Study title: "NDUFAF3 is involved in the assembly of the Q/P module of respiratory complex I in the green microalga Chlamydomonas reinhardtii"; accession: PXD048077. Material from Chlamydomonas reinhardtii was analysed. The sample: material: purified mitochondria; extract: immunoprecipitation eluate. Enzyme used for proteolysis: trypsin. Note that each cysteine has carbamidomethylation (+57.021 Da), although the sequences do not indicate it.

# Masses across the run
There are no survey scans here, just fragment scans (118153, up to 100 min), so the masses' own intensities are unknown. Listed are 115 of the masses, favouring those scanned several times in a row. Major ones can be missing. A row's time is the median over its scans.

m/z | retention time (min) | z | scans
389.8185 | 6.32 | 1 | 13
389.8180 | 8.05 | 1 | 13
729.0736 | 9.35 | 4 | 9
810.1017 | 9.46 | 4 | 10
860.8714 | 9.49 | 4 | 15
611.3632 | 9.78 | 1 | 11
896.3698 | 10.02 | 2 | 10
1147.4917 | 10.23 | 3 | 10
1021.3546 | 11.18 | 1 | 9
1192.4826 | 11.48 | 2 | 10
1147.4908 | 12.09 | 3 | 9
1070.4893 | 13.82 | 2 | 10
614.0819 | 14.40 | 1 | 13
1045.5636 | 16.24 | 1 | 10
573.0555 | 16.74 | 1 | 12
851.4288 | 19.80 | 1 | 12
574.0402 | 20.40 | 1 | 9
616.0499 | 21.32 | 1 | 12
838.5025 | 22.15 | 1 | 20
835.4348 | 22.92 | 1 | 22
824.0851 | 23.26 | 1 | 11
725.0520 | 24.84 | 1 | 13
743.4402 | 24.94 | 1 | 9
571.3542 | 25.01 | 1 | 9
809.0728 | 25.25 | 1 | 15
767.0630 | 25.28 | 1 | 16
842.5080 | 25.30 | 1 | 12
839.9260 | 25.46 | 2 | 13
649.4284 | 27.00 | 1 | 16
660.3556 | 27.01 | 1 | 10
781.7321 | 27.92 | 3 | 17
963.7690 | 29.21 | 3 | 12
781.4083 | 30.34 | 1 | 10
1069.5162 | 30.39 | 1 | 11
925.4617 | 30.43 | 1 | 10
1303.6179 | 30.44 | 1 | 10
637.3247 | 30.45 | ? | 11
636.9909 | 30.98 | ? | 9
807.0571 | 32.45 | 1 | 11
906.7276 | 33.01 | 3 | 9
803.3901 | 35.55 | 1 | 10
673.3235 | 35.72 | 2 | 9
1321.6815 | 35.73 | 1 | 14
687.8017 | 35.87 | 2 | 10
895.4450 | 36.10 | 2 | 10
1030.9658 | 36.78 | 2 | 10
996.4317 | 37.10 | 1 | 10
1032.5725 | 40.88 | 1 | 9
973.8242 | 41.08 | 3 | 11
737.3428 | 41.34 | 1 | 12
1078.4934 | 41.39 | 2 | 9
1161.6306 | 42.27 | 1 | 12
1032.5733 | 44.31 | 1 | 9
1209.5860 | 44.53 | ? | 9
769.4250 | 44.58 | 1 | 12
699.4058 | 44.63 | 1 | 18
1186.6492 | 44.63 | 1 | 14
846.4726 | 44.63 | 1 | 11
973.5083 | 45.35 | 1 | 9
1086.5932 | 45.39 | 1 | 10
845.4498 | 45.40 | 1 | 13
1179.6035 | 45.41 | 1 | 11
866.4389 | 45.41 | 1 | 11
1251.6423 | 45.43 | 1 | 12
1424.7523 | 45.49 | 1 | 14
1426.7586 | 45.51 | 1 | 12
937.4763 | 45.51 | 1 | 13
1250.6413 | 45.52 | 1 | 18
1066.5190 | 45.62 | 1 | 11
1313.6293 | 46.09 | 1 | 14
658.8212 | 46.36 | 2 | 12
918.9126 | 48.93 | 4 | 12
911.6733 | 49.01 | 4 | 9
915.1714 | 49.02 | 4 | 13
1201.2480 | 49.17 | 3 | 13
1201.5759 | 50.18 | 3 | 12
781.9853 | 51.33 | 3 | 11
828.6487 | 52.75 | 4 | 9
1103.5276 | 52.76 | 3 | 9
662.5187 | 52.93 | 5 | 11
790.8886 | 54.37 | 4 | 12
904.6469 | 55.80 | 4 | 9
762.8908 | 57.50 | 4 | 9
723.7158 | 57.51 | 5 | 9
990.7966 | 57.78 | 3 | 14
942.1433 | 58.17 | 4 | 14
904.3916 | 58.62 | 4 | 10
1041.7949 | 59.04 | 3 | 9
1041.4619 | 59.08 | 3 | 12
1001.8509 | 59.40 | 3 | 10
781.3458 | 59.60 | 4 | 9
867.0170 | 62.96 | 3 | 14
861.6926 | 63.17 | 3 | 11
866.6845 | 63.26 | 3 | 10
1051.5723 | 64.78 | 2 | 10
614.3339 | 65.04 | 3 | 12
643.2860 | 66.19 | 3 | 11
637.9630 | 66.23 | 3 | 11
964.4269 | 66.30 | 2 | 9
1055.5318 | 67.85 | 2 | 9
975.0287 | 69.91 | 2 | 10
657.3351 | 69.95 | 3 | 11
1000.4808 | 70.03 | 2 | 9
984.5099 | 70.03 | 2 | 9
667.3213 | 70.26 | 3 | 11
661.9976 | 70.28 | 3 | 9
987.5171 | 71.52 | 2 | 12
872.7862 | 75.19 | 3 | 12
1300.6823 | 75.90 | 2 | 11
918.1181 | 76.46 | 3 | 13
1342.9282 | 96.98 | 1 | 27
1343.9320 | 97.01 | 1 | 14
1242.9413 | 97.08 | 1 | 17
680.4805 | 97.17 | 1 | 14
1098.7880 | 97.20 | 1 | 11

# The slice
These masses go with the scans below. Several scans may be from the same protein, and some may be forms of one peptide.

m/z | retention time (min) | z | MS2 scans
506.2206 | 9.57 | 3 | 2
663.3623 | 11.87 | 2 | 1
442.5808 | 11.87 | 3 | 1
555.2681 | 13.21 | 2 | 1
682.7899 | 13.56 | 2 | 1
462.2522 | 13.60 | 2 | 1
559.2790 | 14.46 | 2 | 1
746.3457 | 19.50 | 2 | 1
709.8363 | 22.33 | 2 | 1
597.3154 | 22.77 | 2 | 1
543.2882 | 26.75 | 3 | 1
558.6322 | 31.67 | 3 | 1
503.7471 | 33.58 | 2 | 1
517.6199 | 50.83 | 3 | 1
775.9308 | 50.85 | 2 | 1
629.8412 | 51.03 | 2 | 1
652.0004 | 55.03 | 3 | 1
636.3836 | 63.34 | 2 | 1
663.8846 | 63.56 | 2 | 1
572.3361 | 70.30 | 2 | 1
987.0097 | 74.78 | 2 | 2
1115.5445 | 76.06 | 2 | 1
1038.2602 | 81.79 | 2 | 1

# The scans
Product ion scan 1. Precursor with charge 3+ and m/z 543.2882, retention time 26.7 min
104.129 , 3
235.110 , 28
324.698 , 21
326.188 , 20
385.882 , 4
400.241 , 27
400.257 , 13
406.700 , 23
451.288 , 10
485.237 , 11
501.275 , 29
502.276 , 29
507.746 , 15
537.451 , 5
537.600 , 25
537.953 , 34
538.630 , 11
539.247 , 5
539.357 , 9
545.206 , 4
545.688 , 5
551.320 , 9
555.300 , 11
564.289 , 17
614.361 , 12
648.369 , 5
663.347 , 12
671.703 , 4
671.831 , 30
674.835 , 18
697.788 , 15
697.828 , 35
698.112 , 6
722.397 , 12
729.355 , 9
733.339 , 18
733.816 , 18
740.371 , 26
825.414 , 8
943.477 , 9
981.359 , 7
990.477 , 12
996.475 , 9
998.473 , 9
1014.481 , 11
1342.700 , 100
Peak assignments: b7 2+ at 406.700, y5 at 501.275, b9 2+ at 507.746, b10 2+ at 564.289, y6 at 614.361, y13-NH3 2+ at 663.347, b9-H2O at 996.475, b9 at 1014.481, y13 at 1342.700
Assignment: WVPKDGETTLTGAPR, probability 90%
Source protein: NADH:ubiquinone oxidoreductase 24 kD subunit (CHLRE_10g450400v5, Q6V9B3)

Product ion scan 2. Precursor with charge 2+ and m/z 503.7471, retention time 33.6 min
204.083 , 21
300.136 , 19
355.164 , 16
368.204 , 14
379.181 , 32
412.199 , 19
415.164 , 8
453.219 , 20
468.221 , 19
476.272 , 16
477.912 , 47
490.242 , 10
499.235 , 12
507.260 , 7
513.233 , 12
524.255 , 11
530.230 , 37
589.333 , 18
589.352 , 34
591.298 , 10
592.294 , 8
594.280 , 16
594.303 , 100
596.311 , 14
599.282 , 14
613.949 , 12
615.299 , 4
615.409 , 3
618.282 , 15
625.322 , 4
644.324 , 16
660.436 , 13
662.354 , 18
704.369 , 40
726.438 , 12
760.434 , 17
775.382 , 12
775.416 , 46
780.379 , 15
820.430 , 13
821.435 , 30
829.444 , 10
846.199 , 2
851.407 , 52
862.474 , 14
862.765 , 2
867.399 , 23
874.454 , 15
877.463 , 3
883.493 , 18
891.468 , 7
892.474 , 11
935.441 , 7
Peak assignments: a2 at 204.083, y8 2+ at 468.221, y4 at 476.272, y5 at 589.352, y6 at 704.369, y7 at 775.416, y8 at 935.441
Assignment: ACADLMGLR, probability 85%

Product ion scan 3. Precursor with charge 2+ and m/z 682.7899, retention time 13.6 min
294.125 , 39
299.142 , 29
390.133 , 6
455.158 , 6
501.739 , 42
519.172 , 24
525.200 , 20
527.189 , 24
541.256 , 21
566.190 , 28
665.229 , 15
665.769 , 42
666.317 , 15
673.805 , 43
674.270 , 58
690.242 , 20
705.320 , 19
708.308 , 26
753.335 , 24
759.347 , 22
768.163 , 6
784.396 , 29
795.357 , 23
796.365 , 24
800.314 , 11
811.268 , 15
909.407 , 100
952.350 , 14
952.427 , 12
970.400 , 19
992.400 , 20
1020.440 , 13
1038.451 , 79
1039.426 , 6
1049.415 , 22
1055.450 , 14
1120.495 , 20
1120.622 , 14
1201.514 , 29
Peak assignments: a2 at 299.142, y6 at 666.317, y7 at 795.357, y7 iso1 at 796.365, y8 at 909.407, y9-H2O at 1020.440, y9 at 1038.451, y10 at 1201.514
Assignment: YYENEEAAYGR, probability 99%
Source protein: NADH dehydrogenase [ubiquinone] 1 alpha subcomplex subunit 12 (CHLRE_11g467767v5, Q6UP31)

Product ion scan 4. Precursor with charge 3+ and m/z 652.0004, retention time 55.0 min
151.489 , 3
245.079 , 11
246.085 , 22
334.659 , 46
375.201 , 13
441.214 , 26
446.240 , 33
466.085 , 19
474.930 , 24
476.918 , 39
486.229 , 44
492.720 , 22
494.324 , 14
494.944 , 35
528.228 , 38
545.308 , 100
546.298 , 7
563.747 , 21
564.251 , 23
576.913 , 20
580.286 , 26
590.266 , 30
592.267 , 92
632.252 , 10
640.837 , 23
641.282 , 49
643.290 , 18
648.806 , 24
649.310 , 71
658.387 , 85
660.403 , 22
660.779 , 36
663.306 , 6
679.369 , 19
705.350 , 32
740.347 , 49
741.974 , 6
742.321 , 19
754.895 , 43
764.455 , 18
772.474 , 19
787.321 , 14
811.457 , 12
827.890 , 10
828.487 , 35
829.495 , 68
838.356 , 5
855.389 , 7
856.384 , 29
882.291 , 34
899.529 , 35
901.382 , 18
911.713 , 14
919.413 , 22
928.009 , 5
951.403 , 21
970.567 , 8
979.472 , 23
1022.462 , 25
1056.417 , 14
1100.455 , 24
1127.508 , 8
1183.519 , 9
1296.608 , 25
Peak assignments: internal DE at 245.079, y3 at 375.201, b4 at 441.214, y4 at 446.240, b9 2+ at 492.720, b10 2+ at 528.228, y5 at 545.308, b11 2+ at 563.747, b11 2+ iso1 at 564.251, b12 2+ at 592.267, b6 at 641.282, b13 2+ at 648.806, y6 at 658.387, b14 2+ at 705.350, b7 at 740.347, b15 2+ at 754.895, y8-NH3 at 811.457, y8 at 828.487, b8 at 855.389, y9 at 899.529, y10 at 970.567, b12 at 1183.519, b13 at 1296.608
Assignment: HTTTAEVDEAAGLIVAEAR, probability 99%
Source protein: Aminotransferase class V domain-containing protein (CHLRE_07g322000v5, A0A2K3DJ46)

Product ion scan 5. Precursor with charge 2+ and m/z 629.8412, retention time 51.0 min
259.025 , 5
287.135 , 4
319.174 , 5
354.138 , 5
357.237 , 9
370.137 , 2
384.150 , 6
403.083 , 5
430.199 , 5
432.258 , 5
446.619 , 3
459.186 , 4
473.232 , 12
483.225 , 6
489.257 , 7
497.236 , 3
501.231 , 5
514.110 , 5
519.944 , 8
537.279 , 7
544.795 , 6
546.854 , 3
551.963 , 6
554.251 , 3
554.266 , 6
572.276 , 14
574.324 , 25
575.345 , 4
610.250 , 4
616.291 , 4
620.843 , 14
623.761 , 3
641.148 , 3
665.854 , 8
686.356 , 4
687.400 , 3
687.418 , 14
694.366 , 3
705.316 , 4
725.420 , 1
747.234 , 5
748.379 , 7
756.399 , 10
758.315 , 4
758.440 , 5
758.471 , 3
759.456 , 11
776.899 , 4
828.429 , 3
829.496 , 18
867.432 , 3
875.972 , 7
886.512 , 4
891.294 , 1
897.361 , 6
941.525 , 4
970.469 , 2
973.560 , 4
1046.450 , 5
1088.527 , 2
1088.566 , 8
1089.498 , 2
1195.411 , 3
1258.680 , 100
Peak assignments: internal SGAA at 287.135, y3 at 319.174, b5 at 430.199, y4 at 432.258, b6-H2O at 483.225, b6 at 501.231, y12 2+ at 544.795, b7-H2O at 554.251, b7 at 572.276, y6 at 574.324, precursor-H2O 2+ at 620.843, y7 at 687.418, b9 at 756.399, y8 at 758.440, y9 at 829.496, y10 at 886.512, y11 at 973.560, y12 at 1088.566, precursor at 1258.680
Assignment: GLN[+0.9840]SGAALAALSGR, probability 99%
Source protein: Aminotransferase class V domain-containing protein (CHLRE_07g322000v5, A0A2K3DJ46)

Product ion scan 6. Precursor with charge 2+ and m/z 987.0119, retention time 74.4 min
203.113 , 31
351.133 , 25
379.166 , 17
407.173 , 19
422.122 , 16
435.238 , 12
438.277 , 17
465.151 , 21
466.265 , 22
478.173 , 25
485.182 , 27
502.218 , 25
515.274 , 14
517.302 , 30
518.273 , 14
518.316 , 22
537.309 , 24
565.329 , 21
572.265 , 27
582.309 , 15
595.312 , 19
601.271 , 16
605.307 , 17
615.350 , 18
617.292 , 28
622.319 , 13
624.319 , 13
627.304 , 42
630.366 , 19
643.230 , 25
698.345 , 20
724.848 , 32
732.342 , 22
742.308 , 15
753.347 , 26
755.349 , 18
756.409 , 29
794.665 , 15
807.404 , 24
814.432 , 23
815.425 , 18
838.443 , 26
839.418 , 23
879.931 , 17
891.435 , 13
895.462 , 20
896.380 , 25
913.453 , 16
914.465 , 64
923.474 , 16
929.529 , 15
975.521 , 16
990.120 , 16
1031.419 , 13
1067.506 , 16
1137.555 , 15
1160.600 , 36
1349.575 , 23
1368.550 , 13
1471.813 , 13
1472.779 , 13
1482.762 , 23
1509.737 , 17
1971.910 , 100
Peak assignments: y9 2+ at 466.265, b5-NH3 at 485.182, y5 at 517.302, b6 at 601.271, y11 at 1160.600, y14 at 1471.813
Assignment: ACGVNVLVDNAETLLGATR, probability 90%
Source protein: proline dehydrogenase (CHLRE_16g648350v5, A0A2K3CSN7)

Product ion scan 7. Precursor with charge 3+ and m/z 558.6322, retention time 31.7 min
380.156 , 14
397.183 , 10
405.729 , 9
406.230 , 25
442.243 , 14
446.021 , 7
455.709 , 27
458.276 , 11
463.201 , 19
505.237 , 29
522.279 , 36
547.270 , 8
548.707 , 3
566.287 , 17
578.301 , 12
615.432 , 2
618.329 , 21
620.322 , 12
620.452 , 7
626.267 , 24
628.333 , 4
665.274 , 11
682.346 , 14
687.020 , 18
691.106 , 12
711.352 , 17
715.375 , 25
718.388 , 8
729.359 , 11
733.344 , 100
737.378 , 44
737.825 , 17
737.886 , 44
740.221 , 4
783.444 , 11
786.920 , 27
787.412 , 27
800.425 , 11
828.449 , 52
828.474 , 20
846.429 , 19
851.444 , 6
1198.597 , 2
Peak assignments: b8-H2O 2+ at 405.729, y4 at 505.237, y9-NH3 2+ at 522.279, y5 at 618.329, b7 at 715.375, y6 at 733.344, y13 2+ at 737.378, y13 2+ iso1 at 737.886, y14 2+ at 786.920, b8 at 828.449, y7 at 846.429
Assignment: TVGNNKTLLDIDNTR, probability 99%

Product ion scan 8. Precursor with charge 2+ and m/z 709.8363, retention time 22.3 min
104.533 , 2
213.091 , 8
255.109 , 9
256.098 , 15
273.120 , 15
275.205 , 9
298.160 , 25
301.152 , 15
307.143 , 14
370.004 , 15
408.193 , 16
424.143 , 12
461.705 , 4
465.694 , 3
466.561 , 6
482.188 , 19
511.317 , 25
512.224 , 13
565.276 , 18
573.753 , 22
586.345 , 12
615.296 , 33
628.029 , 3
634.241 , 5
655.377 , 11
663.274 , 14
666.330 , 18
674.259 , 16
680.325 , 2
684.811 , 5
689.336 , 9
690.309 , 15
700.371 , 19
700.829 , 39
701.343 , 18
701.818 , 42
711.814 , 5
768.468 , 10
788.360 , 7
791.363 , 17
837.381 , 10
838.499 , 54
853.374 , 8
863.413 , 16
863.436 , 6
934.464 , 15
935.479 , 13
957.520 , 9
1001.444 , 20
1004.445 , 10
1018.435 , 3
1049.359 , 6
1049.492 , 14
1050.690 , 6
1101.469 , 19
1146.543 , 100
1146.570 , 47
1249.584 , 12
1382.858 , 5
Peak assignments: b3-H2O at 255.109, b3 at 273.120, y10-H2O 2+ at 615.296, internal PDAYDK at 690.309, y5 at 700.371, precursor-H2O 2+ at 700.829, y6 at 863.436, y7 at 934.464, y8 at 1049.492, y9 at 1146.543
Assignment: GNTPDAYDKFYK, probability 90%
Source protein: Cilia- and flagella-associated protein 206 (CHLRE_04g230340v5, A0A2K3DUY6)

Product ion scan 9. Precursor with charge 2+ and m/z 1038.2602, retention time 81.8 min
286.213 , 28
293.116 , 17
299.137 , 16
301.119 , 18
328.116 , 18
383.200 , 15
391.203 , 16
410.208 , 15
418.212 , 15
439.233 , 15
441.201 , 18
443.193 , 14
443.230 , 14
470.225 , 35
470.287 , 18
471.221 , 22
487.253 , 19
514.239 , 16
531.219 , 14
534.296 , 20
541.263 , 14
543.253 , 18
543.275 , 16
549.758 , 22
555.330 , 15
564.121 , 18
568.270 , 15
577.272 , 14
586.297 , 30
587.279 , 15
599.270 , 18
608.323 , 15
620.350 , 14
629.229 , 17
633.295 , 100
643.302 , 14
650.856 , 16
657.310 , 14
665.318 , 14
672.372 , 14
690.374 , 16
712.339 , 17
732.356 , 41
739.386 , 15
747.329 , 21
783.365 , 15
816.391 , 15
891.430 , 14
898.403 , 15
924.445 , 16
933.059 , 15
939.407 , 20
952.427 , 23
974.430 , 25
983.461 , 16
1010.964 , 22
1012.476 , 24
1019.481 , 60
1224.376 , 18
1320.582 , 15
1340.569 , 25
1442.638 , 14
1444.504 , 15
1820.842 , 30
Peak assignments: no assignments
Assignment: not identified

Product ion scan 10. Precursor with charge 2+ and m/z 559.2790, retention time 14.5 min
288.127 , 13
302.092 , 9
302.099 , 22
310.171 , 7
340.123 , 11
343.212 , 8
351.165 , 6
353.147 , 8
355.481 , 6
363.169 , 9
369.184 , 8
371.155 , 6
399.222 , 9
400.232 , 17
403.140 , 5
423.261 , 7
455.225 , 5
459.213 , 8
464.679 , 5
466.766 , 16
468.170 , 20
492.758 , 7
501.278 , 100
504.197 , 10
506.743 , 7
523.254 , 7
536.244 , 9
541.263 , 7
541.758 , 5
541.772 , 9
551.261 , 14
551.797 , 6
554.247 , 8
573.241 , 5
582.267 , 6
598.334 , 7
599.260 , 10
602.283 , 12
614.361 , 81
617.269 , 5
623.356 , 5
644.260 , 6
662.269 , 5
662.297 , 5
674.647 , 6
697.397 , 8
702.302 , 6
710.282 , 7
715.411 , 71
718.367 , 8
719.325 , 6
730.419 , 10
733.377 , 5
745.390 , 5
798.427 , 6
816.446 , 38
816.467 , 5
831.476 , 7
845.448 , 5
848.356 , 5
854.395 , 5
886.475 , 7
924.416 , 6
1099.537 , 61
Peak assignments: b3 at 302.099, y3 at 343.212, y4 at 400.232, b4 at 403.140, y10-H2O 2+ at 492.758, y5 at 501.278, b5 at 504.197, b6-H2O at 599.260, y6 at 614.361, b6 at 617.269, y7-H2O at 697.397, y7 at 715.411, y8 at 816.467
Assignment: DGETTLTGAPR, probability 99%
Source protein: NADH:ubiquinone oxidoreductase 24 kD subunit (CHLRE_10g450400v5, Q6V9B3)

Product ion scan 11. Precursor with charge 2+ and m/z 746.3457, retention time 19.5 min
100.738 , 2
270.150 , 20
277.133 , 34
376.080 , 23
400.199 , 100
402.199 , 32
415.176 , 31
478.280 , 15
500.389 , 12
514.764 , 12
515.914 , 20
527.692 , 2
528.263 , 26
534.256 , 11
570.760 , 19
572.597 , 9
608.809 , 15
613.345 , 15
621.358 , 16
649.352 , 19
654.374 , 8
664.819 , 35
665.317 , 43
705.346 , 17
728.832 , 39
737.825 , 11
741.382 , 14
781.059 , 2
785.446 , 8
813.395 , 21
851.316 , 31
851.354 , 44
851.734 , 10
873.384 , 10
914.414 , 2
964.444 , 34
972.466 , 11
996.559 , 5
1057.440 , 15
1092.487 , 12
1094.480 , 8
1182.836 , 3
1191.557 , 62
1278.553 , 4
Peak assignments: b3 at 400.199, y3-NH3 at 415.176, internal HVQI at 478.280, b4 at 528.263, b10-NH3 2+ at 570.760, y11 2+ at 664.819, y11 2+ iso1 at 665.317, precursor-NH3 2+ at 737.825, y7 at 851.354, y8 at 964.444, y9 at 1092.487, y10 at 1191.557
Assignment: YHVQICGTTPCR, probability 90%
Source protein: NADH:ubiquinone oxidoreductase 24 kD subunit (CHLRE_10g450400v5, Q6V9B3)

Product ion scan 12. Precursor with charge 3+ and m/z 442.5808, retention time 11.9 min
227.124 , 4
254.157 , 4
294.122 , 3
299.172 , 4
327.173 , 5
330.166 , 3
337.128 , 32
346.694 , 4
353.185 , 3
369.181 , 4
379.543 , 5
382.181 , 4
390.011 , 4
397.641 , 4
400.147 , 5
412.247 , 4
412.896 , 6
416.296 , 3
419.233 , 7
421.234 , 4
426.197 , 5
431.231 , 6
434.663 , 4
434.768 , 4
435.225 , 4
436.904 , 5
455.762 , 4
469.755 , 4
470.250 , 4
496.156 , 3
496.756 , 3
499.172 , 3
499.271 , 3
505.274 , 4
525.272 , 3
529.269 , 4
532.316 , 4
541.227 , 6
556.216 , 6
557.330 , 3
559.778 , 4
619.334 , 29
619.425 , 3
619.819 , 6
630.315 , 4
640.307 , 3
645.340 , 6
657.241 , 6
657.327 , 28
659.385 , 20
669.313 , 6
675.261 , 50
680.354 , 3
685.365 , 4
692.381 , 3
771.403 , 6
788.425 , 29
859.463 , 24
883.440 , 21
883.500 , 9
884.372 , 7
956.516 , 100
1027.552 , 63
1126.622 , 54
Peak assignments: b3 at 299.172, b4-NH3 at 353.185, y3 at 416.296, y7-H2O 2+ at 421.234, internal PAEQ at 426.197, precursor-NH3 3+ at 436.904, y8-H2O 2+ at 469.755, y8-NH3 2+ at 470.250, y9-H2O 2+ at 505.274, internal PAEQD at 541.227, y11-NH3 2+ at 619.334, y5 at 659.385, y6-NH3 at 771.403, y6 at 788.425, y7 at 859.463, y8 at 956.516, y9 at 1027.552, y10 at 1126.622
Assignment: AQVAPAEQDKLR, probability 99%
Source protein: Aminotransferase class V domain-containing protein (CHLRE_07g322000v5, A0A2K3DJ46)

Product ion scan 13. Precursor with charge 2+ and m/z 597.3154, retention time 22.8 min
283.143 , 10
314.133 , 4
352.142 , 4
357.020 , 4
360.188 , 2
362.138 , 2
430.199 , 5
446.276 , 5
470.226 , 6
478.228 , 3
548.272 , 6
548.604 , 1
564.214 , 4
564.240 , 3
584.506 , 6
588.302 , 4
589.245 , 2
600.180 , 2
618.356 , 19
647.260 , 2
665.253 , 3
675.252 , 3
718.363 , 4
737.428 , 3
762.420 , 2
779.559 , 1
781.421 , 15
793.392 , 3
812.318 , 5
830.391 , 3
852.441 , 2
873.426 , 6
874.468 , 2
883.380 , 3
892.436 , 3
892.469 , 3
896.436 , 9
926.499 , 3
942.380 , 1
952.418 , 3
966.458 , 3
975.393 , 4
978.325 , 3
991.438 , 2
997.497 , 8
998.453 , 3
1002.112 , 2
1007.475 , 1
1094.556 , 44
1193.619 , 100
Peak assignments: internal PTD at 314.133, y4 at 446.276, precursor-H2O 2+ at 588.302, y6 at 618.356, y7 at 781.421, y8 at 896.436, y9 at 997.497, y10 at 1094.556, precursor at 1193.619
Assignment: VPTDYATGTLR, probability 99%
Source protein: Aminotransferase class V domain-containing protein (CHLRE_07g322000v5, A0A2K3DJ46)

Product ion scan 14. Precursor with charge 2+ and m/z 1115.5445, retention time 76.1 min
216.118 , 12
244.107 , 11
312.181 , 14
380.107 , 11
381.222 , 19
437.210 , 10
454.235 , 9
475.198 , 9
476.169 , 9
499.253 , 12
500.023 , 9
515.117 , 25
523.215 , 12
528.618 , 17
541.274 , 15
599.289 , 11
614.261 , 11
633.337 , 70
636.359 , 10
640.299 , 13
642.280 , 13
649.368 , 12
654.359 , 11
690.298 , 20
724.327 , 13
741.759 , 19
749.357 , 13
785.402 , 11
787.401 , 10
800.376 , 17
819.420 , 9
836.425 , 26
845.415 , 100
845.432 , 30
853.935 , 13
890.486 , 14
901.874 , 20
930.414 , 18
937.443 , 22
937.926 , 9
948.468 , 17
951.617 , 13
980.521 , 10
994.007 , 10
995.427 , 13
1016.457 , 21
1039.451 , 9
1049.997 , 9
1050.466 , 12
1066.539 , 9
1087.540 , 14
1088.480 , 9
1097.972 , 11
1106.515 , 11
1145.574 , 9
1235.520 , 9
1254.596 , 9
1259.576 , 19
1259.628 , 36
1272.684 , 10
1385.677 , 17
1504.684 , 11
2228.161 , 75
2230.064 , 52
Peak assignments: b2 at 244.107, y3 at 437.210, b5 at 541.274, y5 at 633.337, b6-H2O at 636.359, b6 at 654.359, b7 at 785.402, y7 at 845.415, y16 2+ at 937.443, y17 2+ at 994.007, precursor-H2O 2+ at 1106.515, y10 at 1145.574, b12 at 1385.677, precursor at 2230.064
Assignment: GWIPSIMWNSNVPDPVDFR, probability 99%
Source protein: Uncharacterized protein (CHLRE_17g725400v5, A8J6N0)

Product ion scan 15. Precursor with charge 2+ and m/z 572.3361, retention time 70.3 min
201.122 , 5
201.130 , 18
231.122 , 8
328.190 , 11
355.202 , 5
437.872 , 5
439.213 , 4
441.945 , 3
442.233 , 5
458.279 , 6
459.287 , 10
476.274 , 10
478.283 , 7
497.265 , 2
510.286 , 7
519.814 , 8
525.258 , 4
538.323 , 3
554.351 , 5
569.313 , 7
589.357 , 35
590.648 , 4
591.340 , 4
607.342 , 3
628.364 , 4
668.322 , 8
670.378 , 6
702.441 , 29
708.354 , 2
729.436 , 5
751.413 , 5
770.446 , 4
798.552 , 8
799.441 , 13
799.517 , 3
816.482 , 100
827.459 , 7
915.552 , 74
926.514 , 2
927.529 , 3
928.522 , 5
Peak assignments: a2 at 201.122, b3 at 328.190, b4 at 442.233, y8 2+ at 458.279, y4 at 476.274, y5 at 589.357, y6 at 702.441, y7 at 816.482, y8 at 915.552
Assignment: DIVNILDTIK, probability 99%
Source protein: NADH:ubiquinone oxidoreductase 24 kD subunit (CHLRE_10g450400v5, Q6V9B3)

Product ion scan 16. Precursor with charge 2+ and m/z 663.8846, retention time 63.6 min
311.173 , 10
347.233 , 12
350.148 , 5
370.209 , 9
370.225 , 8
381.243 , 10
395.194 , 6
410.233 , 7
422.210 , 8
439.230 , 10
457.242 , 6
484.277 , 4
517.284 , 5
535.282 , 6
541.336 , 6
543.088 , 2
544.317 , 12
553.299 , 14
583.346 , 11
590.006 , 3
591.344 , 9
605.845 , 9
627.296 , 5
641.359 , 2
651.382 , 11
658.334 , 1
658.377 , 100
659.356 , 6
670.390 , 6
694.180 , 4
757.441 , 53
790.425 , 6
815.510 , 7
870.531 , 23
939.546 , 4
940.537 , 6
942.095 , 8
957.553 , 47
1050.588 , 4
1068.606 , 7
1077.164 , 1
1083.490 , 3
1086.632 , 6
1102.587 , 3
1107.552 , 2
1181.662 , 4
Peak assignments: y3 at 347.233, b4 at 370.209, y7-H2O 2+ at 370.225, b5-H2O at 439.230, b5 at 457.242, b6-NH3 at 553.299, y11-NH3 2+ at 591.344, y6-NH3 at 641.359, b7-H2O at 651.382, y6 at 658.377, y7 at 757.441, y8 at 870.531, y9-H2O at 939.546, y9-NH3 at 940.537, y9 at 957.553, y10-NH3 at 1068.606
Assignment: GALQSLVPDVSLK, probability 90%
Source protein: Cilia- and flagella-associated protein 206 (CHLRE_04g230340v5, A0A2K3DUY6)

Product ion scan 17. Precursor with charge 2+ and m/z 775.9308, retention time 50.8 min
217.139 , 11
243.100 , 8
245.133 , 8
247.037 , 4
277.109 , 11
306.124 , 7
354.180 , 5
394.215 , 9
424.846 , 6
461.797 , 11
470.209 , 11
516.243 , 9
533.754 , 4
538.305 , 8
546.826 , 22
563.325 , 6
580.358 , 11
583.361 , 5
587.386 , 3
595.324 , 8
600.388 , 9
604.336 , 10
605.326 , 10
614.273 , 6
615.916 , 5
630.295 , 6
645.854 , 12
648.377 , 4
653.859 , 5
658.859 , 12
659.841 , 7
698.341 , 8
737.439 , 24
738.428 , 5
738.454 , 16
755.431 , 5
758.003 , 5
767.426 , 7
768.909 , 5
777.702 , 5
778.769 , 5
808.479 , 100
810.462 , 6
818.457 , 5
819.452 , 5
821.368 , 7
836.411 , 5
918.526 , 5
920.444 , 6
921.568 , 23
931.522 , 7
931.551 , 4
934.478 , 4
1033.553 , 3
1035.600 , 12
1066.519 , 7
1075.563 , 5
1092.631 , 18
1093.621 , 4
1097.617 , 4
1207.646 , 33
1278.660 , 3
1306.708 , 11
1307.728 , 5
Peak assignments: a2 at 217.139, b2 at 245.133, b5 at 516.243, y10-NH3 2+ at 538.305, y10 2+ at 546.826, y5-NH3 at 583.361, y11-H2O 2+ at 595.324, y5 at 600.388, y11 2+ at 604.336, b6 at 630.295, y12 2+ at 653.859, y6 at 737.439, precursor-NH3 2+ at 767.426, y7 at 808.479, y8 at 921.568, y9 at 1035.600, y10 at 1092.631, y11 at 1207.646, y12 at 1306.708
Assignment: MLVDGNLAHNVLVR, probability 99%
Source protein: NADH dehydrogenase [ubiquinone] 1 alpha subcomplex subunit 12 (CHLRE_11g467767v5, Q6UP31)

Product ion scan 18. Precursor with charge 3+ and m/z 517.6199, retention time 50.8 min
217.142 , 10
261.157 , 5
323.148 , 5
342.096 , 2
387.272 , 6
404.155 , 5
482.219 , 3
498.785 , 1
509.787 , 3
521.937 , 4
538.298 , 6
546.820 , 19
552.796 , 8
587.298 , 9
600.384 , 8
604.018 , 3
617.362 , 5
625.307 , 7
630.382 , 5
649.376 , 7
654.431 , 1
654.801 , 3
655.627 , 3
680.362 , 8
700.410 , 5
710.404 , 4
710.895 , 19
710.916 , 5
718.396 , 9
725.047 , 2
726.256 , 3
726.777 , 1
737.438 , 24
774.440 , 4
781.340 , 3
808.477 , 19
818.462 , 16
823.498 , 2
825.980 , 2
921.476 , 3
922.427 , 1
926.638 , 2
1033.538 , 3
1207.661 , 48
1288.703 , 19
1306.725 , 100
Same neutral mass as scan 17, at another charge and at about the same time. Shared peaks include scan 17's y5, y6, y7, y10 2+, y11 and y12.
Peak assignments: internal AHN at 323.148, y3 at 387.272, y9-NH3 2+ at 509.787, y10-NH3 2+ at 538.298, y10 2+ at 546.820, y5 at 600.384, b13-NH3 2+ at 680.362, y13 2+ at 710.404, y6 at 737.438, y7 at 808.477, y11 at 1207.661, y12-H2O at 1288.703, y12 at 1306.725
Assignment: MLVDGNLAHNVLVR, probability 99%
Source protein: NADH dehydrogenase [ubiquinone] 1 alpha subcomplex subunit 12 (CHLRE_11g467767v5, Q6UP31)

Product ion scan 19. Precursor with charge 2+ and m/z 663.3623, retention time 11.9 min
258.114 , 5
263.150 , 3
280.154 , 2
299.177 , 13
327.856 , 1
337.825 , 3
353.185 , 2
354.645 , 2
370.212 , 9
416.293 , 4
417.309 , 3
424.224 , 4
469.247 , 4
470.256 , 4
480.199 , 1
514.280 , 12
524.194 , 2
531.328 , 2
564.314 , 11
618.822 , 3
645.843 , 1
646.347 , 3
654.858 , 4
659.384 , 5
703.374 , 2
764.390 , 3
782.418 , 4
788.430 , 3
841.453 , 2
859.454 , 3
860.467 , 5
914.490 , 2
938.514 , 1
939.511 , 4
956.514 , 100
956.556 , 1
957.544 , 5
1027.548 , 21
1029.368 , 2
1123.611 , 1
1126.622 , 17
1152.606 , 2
Same neutral mass as scan 12, in a different charge state and at about the same time. The peaks in common include that scan's b3, y3, y5, y6, y7, y8, y9 and y10.
Peak assignments: b3 at 299.177, b4-NH3 at 353.185, b4 at 370.212, y3 at 416.293, y8-NH3 2+ at 470.256, y9 2+ at 514.280, y4 at 531.328, precursor-NH3 2+ at 654.858, y5 at 659.384, y6 at 788.430, y7-H2O at 841.453, y7 at 859.454, y8-H2O at 938.514, y8 at 956.514, y9 at 1027.548, y10 at 1126.622
Assignment: AQVAPAEQDKLR, probability 99%
Source protein: Aminotransferase class V domain-containing protein (CHLRE_07g322000v5, A0A2K3DJ46)

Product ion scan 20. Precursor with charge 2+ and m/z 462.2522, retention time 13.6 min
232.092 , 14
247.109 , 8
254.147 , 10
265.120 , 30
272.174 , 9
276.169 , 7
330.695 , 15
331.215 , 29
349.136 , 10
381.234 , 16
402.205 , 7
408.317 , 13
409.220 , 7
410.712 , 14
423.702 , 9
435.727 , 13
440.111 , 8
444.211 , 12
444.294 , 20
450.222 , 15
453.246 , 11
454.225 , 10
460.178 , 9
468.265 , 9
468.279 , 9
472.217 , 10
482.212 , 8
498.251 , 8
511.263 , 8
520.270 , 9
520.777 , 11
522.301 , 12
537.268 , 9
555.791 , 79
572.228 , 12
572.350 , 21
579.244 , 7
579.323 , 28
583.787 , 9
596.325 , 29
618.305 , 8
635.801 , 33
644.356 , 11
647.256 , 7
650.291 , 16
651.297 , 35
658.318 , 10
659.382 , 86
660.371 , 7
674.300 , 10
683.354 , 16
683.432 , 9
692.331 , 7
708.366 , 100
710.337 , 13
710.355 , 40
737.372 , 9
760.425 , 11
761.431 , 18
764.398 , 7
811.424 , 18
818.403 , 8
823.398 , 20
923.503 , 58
Peak assignments: b2-H2O at 247.109, b2 at 265.120, y3 at 331.215, y4 at 444.294, precursor-H2O 2+ at 453.246, y5 at 572.350, y6 at 659.382, y7 at 760.425
Assignment: YTSQIVGR, probability 98%
Likely co-fragmented peptide: TDEGIAYR [z=2] - y3 at 409.220, y4 at 522.301, y5 at 579.323, y6 at 708.366, y7 at 823.398

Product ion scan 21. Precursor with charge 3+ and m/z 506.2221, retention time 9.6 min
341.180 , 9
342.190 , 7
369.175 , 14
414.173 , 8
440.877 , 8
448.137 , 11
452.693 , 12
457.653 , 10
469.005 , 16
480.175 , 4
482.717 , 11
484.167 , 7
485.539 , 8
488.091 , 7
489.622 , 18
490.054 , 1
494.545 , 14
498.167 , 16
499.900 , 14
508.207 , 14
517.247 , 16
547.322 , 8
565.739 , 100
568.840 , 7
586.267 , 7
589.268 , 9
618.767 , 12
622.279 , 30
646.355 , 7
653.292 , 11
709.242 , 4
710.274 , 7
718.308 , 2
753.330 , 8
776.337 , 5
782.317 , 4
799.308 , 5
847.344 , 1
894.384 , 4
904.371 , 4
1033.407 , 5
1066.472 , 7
Peak assignments: b4-H2O at 369.175, y9 2+ at 452.693, y10-H2O 2+ at 508.207, y11 2+ at 565.739, y12 2+ at 622.279, y7 at 718.308, y8 at 847.344, y9 at 904.371, y10 at 1033.407
Assignment: DGTLPEGESSGHGHH, probability 90%
Source protein: Uncharacterized protein (CHLRE_17g725400v5, A8J6N0)

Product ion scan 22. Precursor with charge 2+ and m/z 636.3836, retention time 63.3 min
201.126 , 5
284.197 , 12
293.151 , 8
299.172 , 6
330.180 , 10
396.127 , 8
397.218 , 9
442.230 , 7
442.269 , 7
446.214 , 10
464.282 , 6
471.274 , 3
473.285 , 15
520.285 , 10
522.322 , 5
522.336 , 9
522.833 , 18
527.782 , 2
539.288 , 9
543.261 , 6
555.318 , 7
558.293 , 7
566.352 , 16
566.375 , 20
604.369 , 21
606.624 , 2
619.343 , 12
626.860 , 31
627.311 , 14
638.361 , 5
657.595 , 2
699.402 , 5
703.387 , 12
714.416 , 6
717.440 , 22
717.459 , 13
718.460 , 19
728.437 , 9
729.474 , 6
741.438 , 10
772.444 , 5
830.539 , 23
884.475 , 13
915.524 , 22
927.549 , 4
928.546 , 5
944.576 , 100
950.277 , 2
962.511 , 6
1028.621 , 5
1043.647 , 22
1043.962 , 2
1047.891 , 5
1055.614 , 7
Relative to scan 15, this peptide measures about 128.10 Da heavier. Recurring here: scan 15's b4. Moved by the same mass: scan 15's y4 to 604.369 (y5 here), y5 to 717.459 (y6 here), y6 to 830.539 (y7 here), y7 to 944.576 (y8 here), y8 to 1043.647 (y9 here).
Peak assignments: a2 at 201.126, b4 at 442.230, y8-NH3 2+ at 464.282, y9 2+ at 522.322, b5 at 555.318, y5 at 604.369, y6 at 717.459, y7 at 830.539, b8 at 884.475, y8-NH3 at 927.549, y8 at 944.576, y9 at 1043.647
Assignment: DIVNILDTIKK, probability 99%
Source protein: NADH:ubiquinone oxidoreductase 24 kD subunit (CHLRE_10g450400v5, Q6V9B3)

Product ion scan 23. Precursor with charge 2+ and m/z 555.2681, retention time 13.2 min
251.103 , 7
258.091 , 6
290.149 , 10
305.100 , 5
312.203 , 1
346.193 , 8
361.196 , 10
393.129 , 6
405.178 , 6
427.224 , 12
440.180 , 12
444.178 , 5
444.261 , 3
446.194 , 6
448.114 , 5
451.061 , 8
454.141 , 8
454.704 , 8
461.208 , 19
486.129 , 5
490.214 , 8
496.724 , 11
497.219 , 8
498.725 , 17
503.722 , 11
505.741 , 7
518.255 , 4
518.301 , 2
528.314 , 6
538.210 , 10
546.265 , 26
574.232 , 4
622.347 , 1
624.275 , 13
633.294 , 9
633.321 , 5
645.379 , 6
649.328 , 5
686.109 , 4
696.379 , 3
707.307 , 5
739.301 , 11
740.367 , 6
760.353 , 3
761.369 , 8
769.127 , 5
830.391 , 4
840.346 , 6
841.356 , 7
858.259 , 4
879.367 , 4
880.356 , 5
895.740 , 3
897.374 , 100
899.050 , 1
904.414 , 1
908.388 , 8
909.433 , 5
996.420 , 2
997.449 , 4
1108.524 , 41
Peak assignments: y8-H2O 2+ at 440.180, y4-NH3 at 444.178, y4 at 461.208, y9-NH3 2+ at 490.214, y9 2+ at 498.725, precursor-H2O 2+ at 546.265, y5 at 624.275, b6 at 649.328, y6 at 739.301, y7 at 840.346, y8-H2O at 879.367, y8-NH3 at 880.356, y8 at 897.374, y9 at 996.420
Assignment: LVGTDYN[+0.9840]GNR, probability 50% / LVGTDYNGN[+0.9840]R, probability 50%
Positional isomers that this scan does not fully resolve.
Source protein: NADH dehydrogenase [ubiquinone] 1 alpha subcomplex subunit 12 (CHLRE_11g467767v5, Q6UP31)

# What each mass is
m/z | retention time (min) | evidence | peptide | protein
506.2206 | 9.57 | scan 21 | DGTLPEGESSGHGHH | Uncharacterized protein (A8J6N0)
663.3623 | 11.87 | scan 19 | AQVAPAEQDKLR | Aminotransferase class V domain-containing protein (A0A2K3DJ46)
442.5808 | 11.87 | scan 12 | AQVAPAEQDKLR | Aminotransferase class V domain-containing protein (A0A2K3DJ46)
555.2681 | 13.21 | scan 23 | LVGTDYN[+0.9840]GNR (site uncertain) | NADH dehydrogenase [ubiquinone] 1 alpha subcomplex subunit 12 (Q6UP31)
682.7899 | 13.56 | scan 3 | YYENEEAAYGR | NADH dehydrogenase [ubiquinone] 1 alpha subcomplex subunit 12 (Q6UP31)
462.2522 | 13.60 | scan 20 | YTSQIVGR | -
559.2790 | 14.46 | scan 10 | DGETTLTGAPR | NADH:ubiquinone oxidoreductase 24 kD subunit (Q6V9B3)
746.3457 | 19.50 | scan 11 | YHVQICGTTPCR | NADH:ubiquinone oxidoreductase 24 kD subunit (Q6V9B3)
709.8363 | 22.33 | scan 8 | GNTPDAYDKFYK | Cilia- and flagella-associated protein 206 (A0A2K3DUY6)
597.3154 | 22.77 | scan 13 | VPTDYATGTLR | Aminotransferase class V domain-containing protein (A0A2K3DJ46)
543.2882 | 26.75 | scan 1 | WVPKDGETTLTGAPR | NADH:ubiquinone oxidoreductase 24 kD subunit (Q6V9B3)
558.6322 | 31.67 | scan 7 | TVGNNKTLLDIDNTR | -
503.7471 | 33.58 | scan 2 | ACADLMGLR | -
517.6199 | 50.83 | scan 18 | MLVDGNLAHNVLVR | NADH dehydrogenase [ubiquinone] 1 alpha subcomplex subunit 12 (Q6UP31)
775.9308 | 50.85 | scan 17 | MLVDGNLAHNVLVR | NADH dehydrogenase [ubiquinone] 1 alpha subcomplex subunit 12 (Q6UP31)
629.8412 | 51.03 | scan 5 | GLN[+0.9840]SGAALAALSGR | Aminotransferase class V domain-containing protein (A0A2K3DJ46)
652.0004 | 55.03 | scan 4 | HTTTAEVDEAAGLIVAEAR | Aminotransferase class V domain-containing protein (A0A2K3DJ46)
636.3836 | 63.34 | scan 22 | DIVNILDTIKK | NADH:ubiquinone oxidoreductase 24 kD subunit (Q6V9B3)
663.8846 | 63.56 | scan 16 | GALQSLVPDVSLK | Cilia- and flagella-associated protein 206 (A0A2K3DUY6)
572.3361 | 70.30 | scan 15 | DIVNILDTIK | NADH:ubiquinone oxidoreductase 24 kD subunit (Q6V9B3)
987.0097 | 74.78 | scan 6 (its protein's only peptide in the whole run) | ACGVNVLVDNAETLLGATR | proline dehydrogenase (A0A2K3CSN7) (rests on one peptide)
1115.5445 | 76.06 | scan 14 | GWIPSIMWNSNVPDPVDFR | Uncharacterized protein (A8J6N0)
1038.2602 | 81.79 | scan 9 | no label | -

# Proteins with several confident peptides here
- Scans 1, 10, 11, 15 and 22: 5 peptides of NADH:ubiquinone oxidoreductase 24 kD subunit (CHLRE_10g450400v5, Q6V9B3). These scans cover residues 141-152, 221-231 and 257-271 of its 282 residues.
- Scans 3, 17, 18 and 23: 3 peptides of NADH dehydrogenase [ubiquinone] 1 alpha subcomplex subunit 12 (CHLRE_11g467767v5, Q6UP31). These scans cover residues 31-44 and 51-71 of its 156 residues.
- Scans 4, 5, 12, 13 and 19: 4 peptides of Aminotransferase class V domain-containing protein (CHLRE_07g322000v5, A0A2K3DJ46). These scans cover residues 379-390, 411-424, 450-460 and 466-484 of its 491 residues.
- Scans 8 and 16: 2 peptides of Cilia- and flagella-associated protein 206 (CHLRE_04g230340v5, A0A2K3DUY6). These scans cover residues 39-51 and 104-115 of its 691 residues.
- Scans 14 and 21: 2 peptides of Uncharacterized protein (CHLRE_17g725400v5, A8J6N0). These scans cover residues 85-103 and 110-124 of its 124 residues.